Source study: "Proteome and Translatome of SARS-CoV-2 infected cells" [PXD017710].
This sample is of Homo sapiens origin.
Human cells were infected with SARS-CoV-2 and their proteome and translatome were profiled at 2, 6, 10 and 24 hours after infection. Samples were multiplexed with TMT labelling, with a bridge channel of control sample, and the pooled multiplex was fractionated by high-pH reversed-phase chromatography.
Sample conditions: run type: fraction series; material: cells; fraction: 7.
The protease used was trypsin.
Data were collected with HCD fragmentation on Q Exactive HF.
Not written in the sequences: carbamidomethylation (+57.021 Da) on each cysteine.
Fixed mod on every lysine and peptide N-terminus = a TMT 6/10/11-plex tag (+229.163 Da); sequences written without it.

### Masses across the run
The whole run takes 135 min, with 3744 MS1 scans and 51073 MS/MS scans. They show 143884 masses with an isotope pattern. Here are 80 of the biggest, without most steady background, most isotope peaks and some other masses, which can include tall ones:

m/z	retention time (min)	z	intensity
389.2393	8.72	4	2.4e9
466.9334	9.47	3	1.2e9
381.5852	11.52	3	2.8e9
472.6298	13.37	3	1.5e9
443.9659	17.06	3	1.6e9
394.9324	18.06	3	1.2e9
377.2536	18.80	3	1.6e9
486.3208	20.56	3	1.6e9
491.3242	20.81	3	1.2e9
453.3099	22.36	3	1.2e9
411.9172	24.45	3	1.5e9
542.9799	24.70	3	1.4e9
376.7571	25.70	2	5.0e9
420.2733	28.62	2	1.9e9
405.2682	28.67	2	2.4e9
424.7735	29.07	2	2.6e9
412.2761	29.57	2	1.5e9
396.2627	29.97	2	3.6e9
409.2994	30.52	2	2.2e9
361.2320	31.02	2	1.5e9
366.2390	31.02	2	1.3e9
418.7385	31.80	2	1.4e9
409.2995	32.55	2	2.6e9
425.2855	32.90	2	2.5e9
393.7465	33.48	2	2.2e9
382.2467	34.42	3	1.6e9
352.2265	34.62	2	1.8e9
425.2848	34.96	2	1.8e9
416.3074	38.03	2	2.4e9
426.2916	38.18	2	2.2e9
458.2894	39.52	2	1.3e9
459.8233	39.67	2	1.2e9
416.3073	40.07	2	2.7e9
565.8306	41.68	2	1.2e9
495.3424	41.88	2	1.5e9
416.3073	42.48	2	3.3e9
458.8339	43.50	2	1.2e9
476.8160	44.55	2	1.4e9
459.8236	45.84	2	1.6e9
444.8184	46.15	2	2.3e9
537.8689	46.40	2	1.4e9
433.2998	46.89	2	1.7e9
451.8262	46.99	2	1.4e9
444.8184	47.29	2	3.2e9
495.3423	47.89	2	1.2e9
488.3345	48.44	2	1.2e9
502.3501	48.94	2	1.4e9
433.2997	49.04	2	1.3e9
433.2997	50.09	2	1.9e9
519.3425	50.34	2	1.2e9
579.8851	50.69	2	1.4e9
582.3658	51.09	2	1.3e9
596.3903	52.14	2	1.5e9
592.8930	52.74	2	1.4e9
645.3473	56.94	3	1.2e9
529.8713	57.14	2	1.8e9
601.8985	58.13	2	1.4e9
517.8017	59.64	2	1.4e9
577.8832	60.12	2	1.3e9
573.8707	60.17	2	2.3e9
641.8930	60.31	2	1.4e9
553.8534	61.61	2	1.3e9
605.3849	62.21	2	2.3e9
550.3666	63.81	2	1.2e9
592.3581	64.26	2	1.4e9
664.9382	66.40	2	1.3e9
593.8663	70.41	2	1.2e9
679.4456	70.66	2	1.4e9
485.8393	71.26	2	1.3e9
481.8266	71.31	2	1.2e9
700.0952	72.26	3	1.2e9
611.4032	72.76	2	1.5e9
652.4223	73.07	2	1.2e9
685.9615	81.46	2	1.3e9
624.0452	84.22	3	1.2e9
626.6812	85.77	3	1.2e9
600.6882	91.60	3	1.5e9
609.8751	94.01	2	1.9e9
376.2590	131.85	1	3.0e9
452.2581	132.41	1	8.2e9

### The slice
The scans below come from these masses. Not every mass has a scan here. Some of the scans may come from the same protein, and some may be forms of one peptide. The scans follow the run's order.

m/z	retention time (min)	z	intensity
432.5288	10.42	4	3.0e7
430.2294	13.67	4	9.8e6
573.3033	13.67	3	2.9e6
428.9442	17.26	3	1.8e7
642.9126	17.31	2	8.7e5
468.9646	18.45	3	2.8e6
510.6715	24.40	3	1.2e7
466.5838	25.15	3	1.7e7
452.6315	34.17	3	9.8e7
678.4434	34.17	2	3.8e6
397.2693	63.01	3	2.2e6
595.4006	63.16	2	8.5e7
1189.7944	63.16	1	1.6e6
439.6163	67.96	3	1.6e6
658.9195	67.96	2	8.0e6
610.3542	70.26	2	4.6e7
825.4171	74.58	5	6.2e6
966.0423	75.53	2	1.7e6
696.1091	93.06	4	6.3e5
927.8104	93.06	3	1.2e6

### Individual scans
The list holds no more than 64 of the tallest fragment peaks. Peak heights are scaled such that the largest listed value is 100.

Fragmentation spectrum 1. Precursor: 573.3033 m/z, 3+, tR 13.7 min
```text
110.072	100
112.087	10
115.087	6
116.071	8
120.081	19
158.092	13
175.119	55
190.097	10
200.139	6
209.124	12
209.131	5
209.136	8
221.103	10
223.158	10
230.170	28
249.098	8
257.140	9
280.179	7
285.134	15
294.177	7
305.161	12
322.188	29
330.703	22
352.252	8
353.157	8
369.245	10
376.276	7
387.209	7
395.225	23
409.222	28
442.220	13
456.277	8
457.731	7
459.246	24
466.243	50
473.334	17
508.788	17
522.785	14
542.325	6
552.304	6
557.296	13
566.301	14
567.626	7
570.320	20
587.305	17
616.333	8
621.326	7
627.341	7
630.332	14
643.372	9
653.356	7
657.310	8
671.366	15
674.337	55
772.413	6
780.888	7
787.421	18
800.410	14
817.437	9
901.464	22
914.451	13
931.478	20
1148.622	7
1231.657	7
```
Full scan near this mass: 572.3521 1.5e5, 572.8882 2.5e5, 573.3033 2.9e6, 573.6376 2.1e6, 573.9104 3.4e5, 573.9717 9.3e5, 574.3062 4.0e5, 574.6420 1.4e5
Annotation: y(1) = 175.119; y(2) = 322.188; y(3) = 459.246; y(4) = 587.305; y(5) = 674.337; y(6) = 787.421; y(7) = 901.464; b(3)(2+) = 294.177; b(5) = 817.437; b(5)(2+) = 409.222; b(6) = 931.478; b(6)(2+) = 466.243; b(7)(2+) = 522.785; b(8)(2+) = 566.301; b(9)(2+) = 630.332; y(1)-17 = 158.092; y(2)-17 = 305.161; y(3)-17 = 442.220; y(5)-17 = 657.310; b(2)-17 = 456.277; b(3)-17 = 570.320; b(4)-17 = 671.366; b(5)-17 = 800.410; b(6)-17 = 914.451; b(6)-17(2+) = 457.731; b(8)-18(2+) = 557.296; b(9)-18(2+) = 621.326; precursor-17(3+) = 567.626; int HF-28 = 257.140; int HF = 285.134; int SQH = 353.157; immonium H = 110.072; immonium R-17 = 112.087; immonium F = 120.081; whole tag = 230.170
Putative IDs:
- RSNTENLSQHFR - almost certain

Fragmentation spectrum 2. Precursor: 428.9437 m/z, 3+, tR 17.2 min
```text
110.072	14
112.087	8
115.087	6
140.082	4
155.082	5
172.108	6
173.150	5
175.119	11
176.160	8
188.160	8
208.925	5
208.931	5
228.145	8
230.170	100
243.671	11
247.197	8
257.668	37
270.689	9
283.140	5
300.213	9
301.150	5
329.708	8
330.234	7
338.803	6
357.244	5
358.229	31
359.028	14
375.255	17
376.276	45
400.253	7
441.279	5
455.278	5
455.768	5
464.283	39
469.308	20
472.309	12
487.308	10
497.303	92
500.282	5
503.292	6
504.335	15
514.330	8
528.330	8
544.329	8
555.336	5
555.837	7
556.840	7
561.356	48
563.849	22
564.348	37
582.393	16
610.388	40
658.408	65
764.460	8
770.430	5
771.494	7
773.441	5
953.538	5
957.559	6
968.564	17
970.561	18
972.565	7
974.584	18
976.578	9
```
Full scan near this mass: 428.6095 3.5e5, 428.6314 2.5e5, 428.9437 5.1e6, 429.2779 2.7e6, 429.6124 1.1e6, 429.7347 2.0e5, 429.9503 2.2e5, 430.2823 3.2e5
Annotation: y(1) = 376.276; y(2) = 504.335; y(3) = 561.356; y(4) = 658.408; y(4)(2+) = 329.708; y(5) = 771.494; b(1) = 358.229; b(2) = 514.330; b(2)(2+) = 257.668; b(6)(2+) = 455.278; y(2)-17 = 487.308; y(3)-17 = 544.329; b(2)-17 = 497.303; b(3)-17 = 610.388; b(5)-17 = 764.460; a(1) = 330.234; int PG = 155.082; int PGQ = 283.140; immonium R-17 = 112.087; whole tag = 230.170
Putative IDs:
- QRLPGQK - almost certain

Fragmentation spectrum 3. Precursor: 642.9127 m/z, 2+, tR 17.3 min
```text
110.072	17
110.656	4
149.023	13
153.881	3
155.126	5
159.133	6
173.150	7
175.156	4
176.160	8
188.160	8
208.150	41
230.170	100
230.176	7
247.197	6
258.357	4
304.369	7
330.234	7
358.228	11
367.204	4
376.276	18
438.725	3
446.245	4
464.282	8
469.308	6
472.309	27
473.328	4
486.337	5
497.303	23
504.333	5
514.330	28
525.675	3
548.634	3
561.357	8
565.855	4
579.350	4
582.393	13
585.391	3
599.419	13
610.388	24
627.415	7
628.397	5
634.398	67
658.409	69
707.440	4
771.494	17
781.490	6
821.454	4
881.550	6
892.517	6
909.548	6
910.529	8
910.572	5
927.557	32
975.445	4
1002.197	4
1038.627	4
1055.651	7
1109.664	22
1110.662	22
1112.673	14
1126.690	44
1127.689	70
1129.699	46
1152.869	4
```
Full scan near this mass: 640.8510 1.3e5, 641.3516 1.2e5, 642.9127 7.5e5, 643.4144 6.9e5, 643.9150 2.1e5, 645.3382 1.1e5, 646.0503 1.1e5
The same neutral mass as scan 2, in a different charge state and at about the same time. Shared peaks include that scan's b(1), b(2), y(1), y(2), y(3), y(4) and y(5).
Annotation: y(1) = 376.276; y(2) = 504.333; y(3) = 561.357; y(4) = 658.409; y(5) = 771.494; b(1) = 358.228; b(2) = 514.330; b(3) = 627.415; b(5) = 781.490; b(6) = 909.548; y(6)-17 = 910.572; b(2)-17 = 497.303; b(3)-17 = 610.388; b(4)-17 = 707.440; b(6)-17 = 892.517; a(1) = 330.234; a(2) = 486.337; a(3) = 599.419; a(6) = 881.550; precursor-17(2+) = 634.398; whole tag = 230.170
Putative IDs:
- QRLPGQK - almost certain

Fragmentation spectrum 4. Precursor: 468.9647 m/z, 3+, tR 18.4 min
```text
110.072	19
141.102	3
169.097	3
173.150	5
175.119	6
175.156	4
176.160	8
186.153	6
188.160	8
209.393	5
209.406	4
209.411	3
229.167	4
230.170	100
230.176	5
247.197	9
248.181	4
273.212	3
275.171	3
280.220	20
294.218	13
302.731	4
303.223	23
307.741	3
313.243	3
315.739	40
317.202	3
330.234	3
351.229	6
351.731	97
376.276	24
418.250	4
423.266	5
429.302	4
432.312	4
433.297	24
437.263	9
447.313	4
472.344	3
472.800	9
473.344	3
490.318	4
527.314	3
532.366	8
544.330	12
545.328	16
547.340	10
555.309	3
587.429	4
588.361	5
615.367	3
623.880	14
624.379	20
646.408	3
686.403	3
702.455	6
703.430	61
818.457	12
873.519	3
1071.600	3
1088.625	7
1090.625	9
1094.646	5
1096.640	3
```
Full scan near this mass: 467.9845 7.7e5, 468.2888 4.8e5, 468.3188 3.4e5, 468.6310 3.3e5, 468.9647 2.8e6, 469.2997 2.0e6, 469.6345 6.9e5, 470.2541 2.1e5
Annotation: y(1) = 376.276; y(2) = 433.297; y(3) = 532.366; y(4) = 646.408; y(5) = 703.430; y(6) = 818.457; b(1) = 587.429; b(1)(2+) = 294.218; b(2) = 702.455; b(2)(2+) = 351.731; b(4) = 873.519; b(4)(2+) = 437.263; y(5)-17 = 686.403; whole tag = 230.170
Putative IDs:
- KN[Deamidated]GNVGK - almost certain

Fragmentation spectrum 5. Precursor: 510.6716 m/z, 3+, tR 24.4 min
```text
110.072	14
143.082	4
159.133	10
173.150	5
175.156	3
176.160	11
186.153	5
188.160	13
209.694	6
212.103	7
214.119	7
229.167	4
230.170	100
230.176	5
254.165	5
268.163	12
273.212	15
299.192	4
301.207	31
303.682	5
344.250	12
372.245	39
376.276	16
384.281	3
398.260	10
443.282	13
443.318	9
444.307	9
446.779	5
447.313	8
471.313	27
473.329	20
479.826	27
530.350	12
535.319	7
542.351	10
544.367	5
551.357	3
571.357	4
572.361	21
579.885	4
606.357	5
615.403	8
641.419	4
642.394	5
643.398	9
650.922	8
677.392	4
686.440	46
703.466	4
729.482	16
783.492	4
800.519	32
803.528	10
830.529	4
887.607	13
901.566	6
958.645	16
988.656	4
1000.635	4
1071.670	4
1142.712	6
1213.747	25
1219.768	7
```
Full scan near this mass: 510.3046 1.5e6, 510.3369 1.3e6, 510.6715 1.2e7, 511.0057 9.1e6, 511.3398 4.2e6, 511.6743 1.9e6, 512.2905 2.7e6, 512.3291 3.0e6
Annotation: y(1) = 376.276; y(2) = 447.313; y(5) = 988.656; y(6)(2+) = 544.367; y(7)(2+) = 579.885; y(8)(2+) = 615.403; b(1) = 301.207; b(2) = 372.245; b(3) = 443.282; b(4) = 542.351; a(1) = 273.212; a(2) = 344.250; int AVP = 268.163; int VPKS = 641.419; whole tag = 230.170
Putative IDs:
- AAAVPKSAK - almost certain

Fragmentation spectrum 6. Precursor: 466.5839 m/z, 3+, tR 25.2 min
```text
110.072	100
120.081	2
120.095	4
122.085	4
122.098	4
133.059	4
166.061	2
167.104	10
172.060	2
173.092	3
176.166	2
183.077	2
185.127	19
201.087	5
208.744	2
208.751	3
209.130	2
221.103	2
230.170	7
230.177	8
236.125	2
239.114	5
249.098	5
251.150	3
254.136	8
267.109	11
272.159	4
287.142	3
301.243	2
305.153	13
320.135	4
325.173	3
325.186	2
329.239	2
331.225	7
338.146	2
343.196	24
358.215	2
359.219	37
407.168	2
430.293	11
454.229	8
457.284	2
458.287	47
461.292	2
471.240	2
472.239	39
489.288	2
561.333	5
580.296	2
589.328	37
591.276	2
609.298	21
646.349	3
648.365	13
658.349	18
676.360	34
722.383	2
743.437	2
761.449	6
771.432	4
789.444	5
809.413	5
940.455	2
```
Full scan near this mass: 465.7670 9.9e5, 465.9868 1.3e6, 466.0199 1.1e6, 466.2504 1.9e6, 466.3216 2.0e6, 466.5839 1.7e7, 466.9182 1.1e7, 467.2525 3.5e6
Annotation: y(5) = 609.298; y(5)(2+) = 305.153; y(6) = 722.383; y(7) = 809.413; y(8) = 940.455; b(1) = 359.219; b(2) = 458.287; b(3) = 589.328; b(4) = 676.360; b(5) = 789.444; y(3)-17 = 358.215; b(4)-18 = 658.349; b(5)-18 = 771.432; a(2) = 430.293; a(3) = 561.333; a(5) = 761.449; whole tag = 230.170
Putative IDs:
- EVMSLM[Oxidation]SSLR - highly likely

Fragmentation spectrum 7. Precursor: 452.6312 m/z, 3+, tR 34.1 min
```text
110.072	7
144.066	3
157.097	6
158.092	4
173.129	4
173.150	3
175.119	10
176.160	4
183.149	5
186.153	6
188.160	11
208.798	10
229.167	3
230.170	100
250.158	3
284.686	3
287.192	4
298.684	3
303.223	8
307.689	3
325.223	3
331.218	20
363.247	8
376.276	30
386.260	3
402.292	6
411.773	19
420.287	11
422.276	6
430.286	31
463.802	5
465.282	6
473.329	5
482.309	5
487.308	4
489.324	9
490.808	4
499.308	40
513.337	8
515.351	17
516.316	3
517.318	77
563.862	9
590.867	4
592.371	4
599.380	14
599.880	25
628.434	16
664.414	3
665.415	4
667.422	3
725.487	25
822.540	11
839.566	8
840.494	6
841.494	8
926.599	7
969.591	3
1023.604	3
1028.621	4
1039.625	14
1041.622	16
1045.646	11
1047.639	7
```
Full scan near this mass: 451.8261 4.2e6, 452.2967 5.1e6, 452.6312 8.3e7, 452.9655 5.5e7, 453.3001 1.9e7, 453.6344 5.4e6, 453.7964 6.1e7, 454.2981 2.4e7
Annotation: y(1) = 376.276; y(5) = 839.566; y(5)(2+) = 420.287; y(6) = 926.599; y(6)(2+) = 463.802; y(7)(2+) = 513.337; b(1) = 331.218; b(2) = 430.286; b(3) = 517.318; b(7)(2+) = 490.808; y(2)-17 = 515.351; y(3)-17 = 628.434; y(4)-17 = 725.487; y(4)-17(2+) = 363.247; y(5)-17 = 822.540; y(5)-17(2+) = 411.773; b(3)-18 = 499.308; a(1) = 303.223; a(2) = 402.292; a(3) = 489.324; whole tag = 230.170
Putative IDs:
- TVSPPIRK - almost certain

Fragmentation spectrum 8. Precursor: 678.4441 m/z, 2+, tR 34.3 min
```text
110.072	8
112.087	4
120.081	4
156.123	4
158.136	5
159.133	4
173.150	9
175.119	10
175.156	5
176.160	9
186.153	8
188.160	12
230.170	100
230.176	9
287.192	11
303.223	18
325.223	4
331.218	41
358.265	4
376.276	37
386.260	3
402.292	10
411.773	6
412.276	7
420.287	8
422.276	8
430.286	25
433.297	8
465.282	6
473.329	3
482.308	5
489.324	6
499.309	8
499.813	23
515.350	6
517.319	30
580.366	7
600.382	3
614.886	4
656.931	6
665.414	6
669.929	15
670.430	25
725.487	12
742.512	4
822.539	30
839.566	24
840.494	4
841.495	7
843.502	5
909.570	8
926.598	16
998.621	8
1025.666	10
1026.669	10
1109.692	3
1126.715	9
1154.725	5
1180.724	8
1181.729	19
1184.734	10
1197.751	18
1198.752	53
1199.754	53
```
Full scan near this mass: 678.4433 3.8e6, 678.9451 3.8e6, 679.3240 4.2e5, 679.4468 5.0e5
Same neutral mass as scan 7, in a different charge state and at about the same time. Recurring here: scan 7's b(1), b(2), b(3), y(1), y(5), y(5)(2+) and y(6).
Annotation: y(1) = 376.276; y(4) = 742.512; y(5) = 839.566; y(5)(2+) = 420.287; y(6) = 926.598; y(7) = 1025.666; b(1) = 331.218; b(2) = 430.286; b(3) = 517.319; y(1)-18 = 358.265; y(2)-17 = 515.350; y(4)-17 = 725.487; y(5)-17 = 822.539; y(5)-17(2+) = 411.773; y(6)-17 = 909.570; b(2)-18 = 412.276; b(3)-18 = 499.309; a(1) = 303.223; a(2) = 402.292; a(3) = 489.324; precursor-17(2+) = 669.929; immonium R-17 = 112.087; whole tag = 230.170; y(7)+i = 1026.669
Putative IDs:
- TVSPPIRK - almost certain

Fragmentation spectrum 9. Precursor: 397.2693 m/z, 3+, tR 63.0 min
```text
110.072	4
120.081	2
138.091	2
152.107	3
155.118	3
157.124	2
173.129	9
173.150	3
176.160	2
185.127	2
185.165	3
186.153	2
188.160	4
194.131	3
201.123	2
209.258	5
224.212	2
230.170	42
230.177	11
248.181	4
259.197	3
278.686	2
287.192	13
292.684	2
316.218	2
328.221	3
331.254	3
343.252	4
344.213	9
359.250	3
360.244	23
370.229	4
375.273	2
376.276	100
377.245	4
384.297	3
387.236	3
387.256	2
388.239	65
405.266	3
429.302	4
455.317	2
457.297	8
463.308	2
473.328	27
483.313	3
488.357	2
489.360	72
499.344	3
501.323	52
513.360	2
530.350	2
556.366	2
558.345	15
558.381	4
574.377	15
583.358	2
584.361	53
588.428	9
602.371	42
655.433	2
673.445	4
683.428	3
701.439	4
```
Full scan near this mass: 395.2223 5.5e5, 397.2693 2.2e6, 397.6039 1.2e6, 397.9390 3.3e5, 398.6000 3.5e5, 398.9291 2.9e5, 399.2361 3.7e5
Annotation: y(1) = 376.276; y(2) = 489.360; y(3) = 588.428; b(1) = 287.192; b(2) = 388.239; b(3) = 501.323; b(4) = 602.371; b(5) = 701.439; y(1)-17 = 359.250; b(2)-18 = 370.229; b(3)-18 = 483.313; b(4)-18 = 584.361; b(5)-18 = 683.428; a(1) = 259.197; a(2) = 360.244; a(3) = 473.328; a(4) = 574.377; a(5) = 673.445; int TV-28 = 173.129; int TV = 201.123; whole tag = 230.170
Putative IDs:
- GTLTVLK - almost certain

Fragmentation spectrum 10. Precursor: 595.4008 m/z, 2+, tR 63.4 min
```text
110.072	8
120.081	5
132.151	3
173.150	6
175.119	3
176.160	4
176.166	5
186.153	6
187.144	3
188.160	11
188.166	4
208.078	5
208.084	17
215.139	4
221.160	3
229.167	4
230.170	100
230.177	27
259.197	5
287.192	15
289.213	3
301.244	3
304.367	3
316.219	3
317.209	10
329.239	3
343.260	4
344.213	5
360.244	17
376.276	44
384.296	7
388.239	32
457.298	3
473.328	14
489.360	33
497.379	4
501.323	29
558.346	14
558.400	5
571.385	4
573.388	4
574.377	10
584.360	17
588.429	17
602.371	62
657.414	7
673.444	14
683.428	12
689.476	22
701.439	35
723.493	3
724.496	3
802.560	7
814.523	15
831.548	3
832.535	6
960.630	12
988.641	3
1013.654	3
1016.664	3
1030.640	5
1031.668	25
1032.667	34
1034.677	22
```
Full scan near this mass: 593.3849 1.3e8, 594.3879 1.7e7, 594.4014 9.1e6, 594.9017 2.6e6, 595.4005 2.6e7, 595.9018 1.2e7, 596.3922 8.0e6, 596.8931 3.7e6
The same neutral mass as scan 9, in a different charge state and at about the same time. Shared peaks include that scan's b(1), b(2), b(3), b(4), b(5), y(1), y(2) and y(3).
Annotation: y(1) = 376.276; y(2) = 489.360; y(3) = 588.429; y(4) = 689.476; y(5) = 802.560; b(1) = 287.192; b(2) = 388.239; b(3) = 501.323; b(4) = 602.371; b(5) = 701.439; b(6) = 814.523; b(4)-18 = 584.360; b(5)-18 = 683.428; a(1) = 259.197; a(2) = 360.244; a(3) = 473.328; a(4) = 574.377; a(5) = 673.444; int TL-28 = 187.144; int TL = 215.139; whole tag = 230.170
Putative IDs:
- GTLTVLK - almost certain

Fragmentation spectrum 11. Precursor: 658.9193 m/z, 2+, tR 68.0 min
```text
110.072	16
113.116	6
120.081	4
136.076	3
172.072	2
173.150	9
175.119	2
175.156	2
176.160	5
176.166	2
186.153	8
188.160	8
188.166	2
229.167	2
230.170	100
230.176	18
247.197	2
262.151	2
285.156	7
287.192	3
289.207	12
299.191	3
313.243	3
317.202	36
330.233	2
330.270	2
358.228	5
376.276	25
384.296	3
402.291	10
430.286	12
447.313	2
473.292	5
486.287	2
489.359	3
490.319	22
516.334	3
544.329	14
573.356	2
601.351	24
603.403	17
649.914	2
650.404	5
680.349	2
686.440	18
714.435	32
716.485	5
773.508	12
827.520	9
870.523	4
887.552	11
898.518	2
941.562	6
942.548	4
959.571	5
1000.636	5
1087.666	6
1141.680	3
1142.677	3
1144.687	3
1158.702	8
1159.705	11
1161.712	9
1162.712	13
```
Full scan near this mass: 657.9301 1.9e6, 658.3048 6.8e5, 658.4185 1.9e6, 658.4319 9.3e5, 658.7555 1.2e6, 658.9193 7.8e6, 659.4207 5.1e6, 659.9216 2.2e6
Annotation: y(1) = 376.276; y(2) = 490.319; y(3) = 603.403; y(4) = 716.485; y(5) = 773.508; y(6) = 887.552; y(7) = 1000.636; b(1) = 317.202; b(2) = 430.286; b(3) = 544.329; b(4) = 601.351; b(5) = 714.435; b(6) = 827.520; b(7) = 941.562; y(2)-17 = 473.292; y(6)-17 = 870.523; a(1) = 289.207; a(2) = 402.291; a(3) = 516.334; a(4) = 573.356; a(5) = 686.440; precursor-18(2+) = 649.914; precursor-17(2+) = 650.404; int NG = 172.072; int ING = 285.156; whole tag = 230.170
Putative IDs:
- SINGLINK - almost certain

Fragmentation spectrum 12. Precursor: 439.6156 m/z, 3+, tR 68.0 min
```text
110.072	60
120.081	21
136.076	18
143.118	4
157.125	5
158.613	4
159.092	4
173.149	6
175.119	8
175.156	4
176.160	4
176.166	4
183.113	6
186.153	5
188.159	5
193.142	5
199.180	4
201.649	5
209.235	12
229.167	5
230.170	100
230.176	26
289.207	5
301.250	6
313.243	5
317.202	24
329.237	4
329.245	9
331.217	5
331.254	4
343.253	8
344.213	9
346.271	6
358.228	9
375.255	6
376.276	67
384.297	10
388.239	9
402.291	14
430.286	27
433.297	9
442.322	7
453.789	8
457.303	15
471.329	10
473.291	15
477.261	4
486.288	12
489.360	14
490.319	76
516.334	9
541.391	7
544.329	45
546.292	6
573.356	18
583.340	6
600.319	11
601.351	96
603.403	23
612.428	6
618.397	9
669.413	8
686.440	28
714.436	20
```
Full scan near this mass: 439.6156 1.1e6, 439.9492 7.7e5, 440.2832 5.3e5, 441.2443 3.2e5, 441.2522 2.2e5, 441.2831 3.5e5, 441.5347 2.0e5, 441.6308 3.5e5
The same neutral mass as scan 11, in a different charge state and at about the same time. Recurring here: that scan's b(1), b(2), b(3), b(4), b(5), y(1), y(2) and y(3).
Annotation: y(1) = 376.276; y(2) = 490.319; y(3) = 603.403; b(1) = 317.202; b(2) = 430.286; b(3) = 544.329; b(4) = 601.351; b(5) = 714.436; y(2)-17 = 473.291; b(4)-18 = 583.340; a(1) = 289.207; a(2) = 402.291; a(3) = 516.334; a(4) = 573.356; a(5) = 686.440; whole tag = 230.170
Putative IDs:
- SINGLINK - almost certain

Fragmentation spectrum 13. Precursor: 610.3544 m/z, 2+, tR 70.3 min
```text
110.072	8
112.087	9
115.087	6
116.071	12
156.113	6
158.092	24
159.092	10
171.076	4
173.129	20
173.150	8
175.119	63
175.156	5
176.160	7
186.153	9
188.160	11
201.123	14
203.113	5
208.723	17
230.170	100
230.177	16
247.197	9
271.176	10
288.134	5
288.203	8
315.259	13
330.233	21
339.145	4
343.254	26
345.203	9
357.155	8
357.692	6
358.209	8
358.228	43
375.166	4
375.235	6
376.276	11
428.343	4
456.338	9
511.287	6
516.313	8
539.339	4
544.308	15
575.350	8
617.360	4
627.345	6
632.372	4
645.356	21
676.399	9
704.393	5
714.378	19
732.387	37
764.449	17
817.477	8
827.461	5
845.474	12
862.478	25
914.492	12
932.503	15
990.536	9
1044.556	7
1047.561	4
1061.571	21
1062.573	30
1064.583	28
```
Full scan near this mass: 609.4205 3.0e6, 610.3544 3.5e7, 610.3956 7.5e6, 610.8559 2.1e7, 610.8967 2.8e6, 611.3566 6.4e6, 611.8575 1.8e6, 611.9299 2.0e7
Annotation: y(1) = 175.119; y(2) = 288.203; y(3) = 375.235; y(5) = 575.350; y(6) = 676.399; y(7) = 862.478; b(1) = 358.228; b(2) = 544.308; b(3) = 645.356; b(4) = 732.387; b(5) = 845.474; b(6) = 932.503; y(1)-17 = 158.092; y(2)-17 = 271.176; y(3)-17 = 358.209; b(3)-18 = 627.345; b(4)-18 = 714.378; b(5)-18 = 827.461; b(6)-18 = 914.492; a(1) = 330.233; a(2) = 516.313; a(3) = 617.360; a(4) = 704.393; a(5) = 817.477; int SL-28 = 173.129; int SL = 201.123; int WT = 288.134; int WTS-18 = 357.155; int WTS = 375.166; immonium R-17 = 112.087; immonium W = 159.092; whole tag = 230.170
Putative IDs:
- QWTSLSLR - almost certain

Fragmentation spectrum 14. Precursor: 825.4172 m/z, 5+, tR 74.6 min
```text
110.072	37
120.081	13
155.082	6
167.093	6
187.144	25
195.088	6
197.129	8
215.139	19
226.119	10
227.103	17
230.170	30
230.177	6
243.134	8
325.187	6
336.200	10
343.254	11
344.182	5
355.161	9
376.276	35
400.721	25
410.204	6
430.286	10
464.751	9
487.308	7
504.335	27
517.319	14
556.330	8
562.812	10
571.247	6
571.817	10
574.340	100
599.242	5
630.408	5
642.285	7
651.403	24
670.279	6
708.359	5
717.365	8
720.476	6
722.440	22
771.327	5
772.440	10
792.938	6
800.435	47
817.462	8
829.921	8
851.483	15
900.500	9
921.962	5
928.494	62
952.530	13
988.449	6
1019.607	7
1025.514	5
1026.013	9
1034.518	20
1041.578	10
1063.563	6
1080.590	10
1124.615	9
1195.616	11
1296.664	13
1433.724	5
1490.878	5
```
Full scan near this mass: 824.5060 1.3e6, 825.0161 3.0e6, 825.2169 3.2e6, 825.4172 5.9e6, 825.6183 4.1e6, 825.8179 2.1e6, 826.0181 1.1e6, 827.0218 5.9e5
Annotation: y(1) = 376.276; y(2) = 504.335; y(3) = 651.403; y(4) = 722.440; y(5) = 851.483; y(6) = 952.530; y(7) = 1080.590; y(8) = 1195.616; y(9) = 1296.664; y(10) = 1433.724; y(10)(2+) = 717.365; y(12)(2+) = 829.921; y(14)(2+) = 921.962; y(17)(2+) = 1034.518; b(1) = 343.254; b(2) = 430.286; b(3) = 517.319; b(4) = 574.340; b(6) = 800.435; b(7) = 928.494; b(8) = 1041.578; y(2)-17 = 487.308; y(7)-17 = 1063.563; y(10)-18(2+) = 708.359; y(17)-18(2+) = 1025.514; y(17)-17(2+) = 1026.013; b(4)-18 = 556.330; b(9)-18 = 1124.615; a(6) = 772.440; a(7) = 900.500; int GP = 155.082; int GH-28 = 167.093; int IT-28 = 187.144; int GH = 195.088; int IT-18 = 197.129; int IT = 215.139; int PQ = 226.119; int PE = 227.103; int LE = 243.134; int TLE = 344.182; int PEQ = 355.161; int PSPQ = 410.204; immonium H = 110.072; immonium F = 120.081; whole tag = 230.170
Putative IDs:
- LSSGPEQITLEASSTEGHPGAPSPQHTDQTEAFQK isolated at M+2 - almost certain

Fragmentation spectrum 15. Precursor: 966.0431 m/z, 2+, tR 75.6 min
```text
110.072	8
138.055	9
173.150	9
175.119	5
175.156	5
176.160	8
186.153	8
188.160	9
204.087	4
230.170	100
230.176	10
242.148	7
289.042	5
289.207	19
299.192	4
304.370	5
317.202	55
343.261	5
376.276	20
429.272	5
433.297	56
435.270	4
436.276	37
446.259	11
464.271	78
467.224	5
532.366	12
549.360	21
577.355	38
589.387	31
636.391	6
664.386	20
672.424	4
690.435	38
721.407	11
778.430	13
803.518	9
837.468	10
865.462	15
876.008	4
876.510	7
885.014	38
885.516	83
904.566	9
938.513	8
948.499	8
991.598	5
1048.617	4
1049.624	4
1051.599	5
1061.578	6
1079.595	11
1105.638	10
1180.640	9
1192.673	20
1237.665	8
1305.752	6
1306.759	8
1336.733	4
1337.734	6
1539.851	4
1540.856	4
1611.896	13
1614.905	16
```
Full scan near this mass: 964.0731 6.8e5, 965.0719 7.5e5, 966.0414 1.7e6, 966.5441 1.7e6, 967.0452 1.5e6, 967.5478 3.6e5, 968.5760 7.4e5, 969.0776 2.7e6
Annotation: none made
Putative IDs: none found

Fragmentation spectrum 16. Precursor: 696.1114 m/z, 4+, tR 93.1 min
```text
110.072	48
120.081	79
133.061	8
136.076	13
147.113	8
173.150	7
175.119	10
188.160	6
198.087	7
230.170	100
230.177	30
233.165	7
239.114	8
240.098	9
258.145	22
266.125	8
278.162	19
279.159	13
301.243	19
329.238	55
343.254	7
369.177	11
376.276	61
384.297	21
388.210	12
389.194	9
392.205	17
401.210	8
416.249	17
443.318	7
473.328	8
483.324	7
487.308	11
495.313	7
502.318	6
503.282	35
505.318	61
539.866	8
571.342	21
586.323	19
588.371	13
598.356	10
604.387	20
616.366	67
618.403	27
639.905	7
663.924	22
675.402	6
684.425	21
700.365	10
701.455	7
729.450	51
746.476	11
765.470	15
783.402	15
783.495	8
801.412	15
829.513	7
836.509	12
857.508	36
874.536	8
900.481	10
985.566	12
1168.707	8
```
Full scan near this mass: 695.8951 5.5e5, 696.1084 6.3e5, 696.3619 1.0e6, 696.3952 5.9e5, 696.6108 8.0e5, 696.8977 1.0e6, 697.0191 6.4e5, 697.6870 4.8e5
Annotation: y(1) = 376.276; y(2) = 505.318; y(3) = 618.403; y(4) = 765.470; y(5) = 836.509; b(1) = 329.238; b(3) = 586.323; b(4) = 700.365; b(5) = 801.412; b(6) = 900.481; y(2)-18 = 487.308; b(5)-18 = 783.402; a(1) = 301.243; immonium H = 110.072; immonium F = 120.081; whole tag = 230.170
Putative IDs:
- VPCNTVFGSQHQM[Oxidation]DVAFLEK - almost certain

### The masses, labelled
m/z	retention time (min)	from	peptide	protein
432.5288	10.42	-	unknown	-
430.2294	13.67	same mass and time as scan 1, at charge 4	RSNTENLSQHFR	LIMA1
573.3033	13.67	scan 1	RSNTENLSQHFR	LIMA1
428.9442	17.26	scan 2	QRLPGQK	PDXDC1
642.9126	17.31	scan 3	QRLPGQK	PDXDC1
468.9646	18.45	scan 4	KN[Deamidated]GNVGK	LIMA1
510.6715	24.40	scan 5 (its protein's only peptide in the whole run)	AAAVPKSAK	TMEM63B (rests on one peptide)
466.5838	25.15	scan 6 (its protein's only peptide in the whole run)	EVMSLM[Oxidation]SSLR	CTSS (rests on one peptide)
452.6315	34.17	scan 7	TVSPPIRK	LIMA1
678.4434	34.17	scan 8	TVSPPIRK	LIMA1
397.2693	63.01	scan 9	GTLTVLK	LIMA1
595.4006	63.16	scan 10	GTLTVLK	LIMA1
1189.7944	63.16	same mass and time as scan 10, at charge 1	GTLTVLK	LIMA1
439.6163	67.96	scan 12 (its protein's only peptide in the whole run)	SINGLINK	CWC22 (rests on one peptide)
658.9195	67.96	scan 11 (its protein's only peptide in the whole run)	SINGLINK	CWC22 (rests on one peptide)
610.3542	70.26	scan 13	QWTSLSLR	LIMA1
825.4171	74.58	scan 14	LSSGPEQITLEASSTEGHPGAPSPQHTDQTEAFQK isolated at M+2	PDXDC1
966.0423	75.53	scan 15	unknown	-
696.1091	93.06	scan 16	VPCNTVFGSQHQM[Oxidation]DVAFLEK	PDXDC1
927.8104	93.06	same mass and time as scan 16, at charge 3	VPCNTVFGSQHQM[Oxidation]DVAFLEK	PDXDC1

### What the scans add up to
- Scans 1, 4, 7, 8, 9, 10 and 13: 5 peptides of LIM domain and actin-binding protein 1 (LIMA1, Q9UHB6). These scans cover residues 10-17, 54-65, 67-73, 607-614 and 644-650 of its 759 residues.
- Scans 2, 3, 14 and 16: 3 peptides of Pyridoxal-dependent decarboxylase domain-containing protein 1 (PDXDC1, Q6P996). These scans cover residues 204-223, 699-705 and 735-769 of its 788 residues.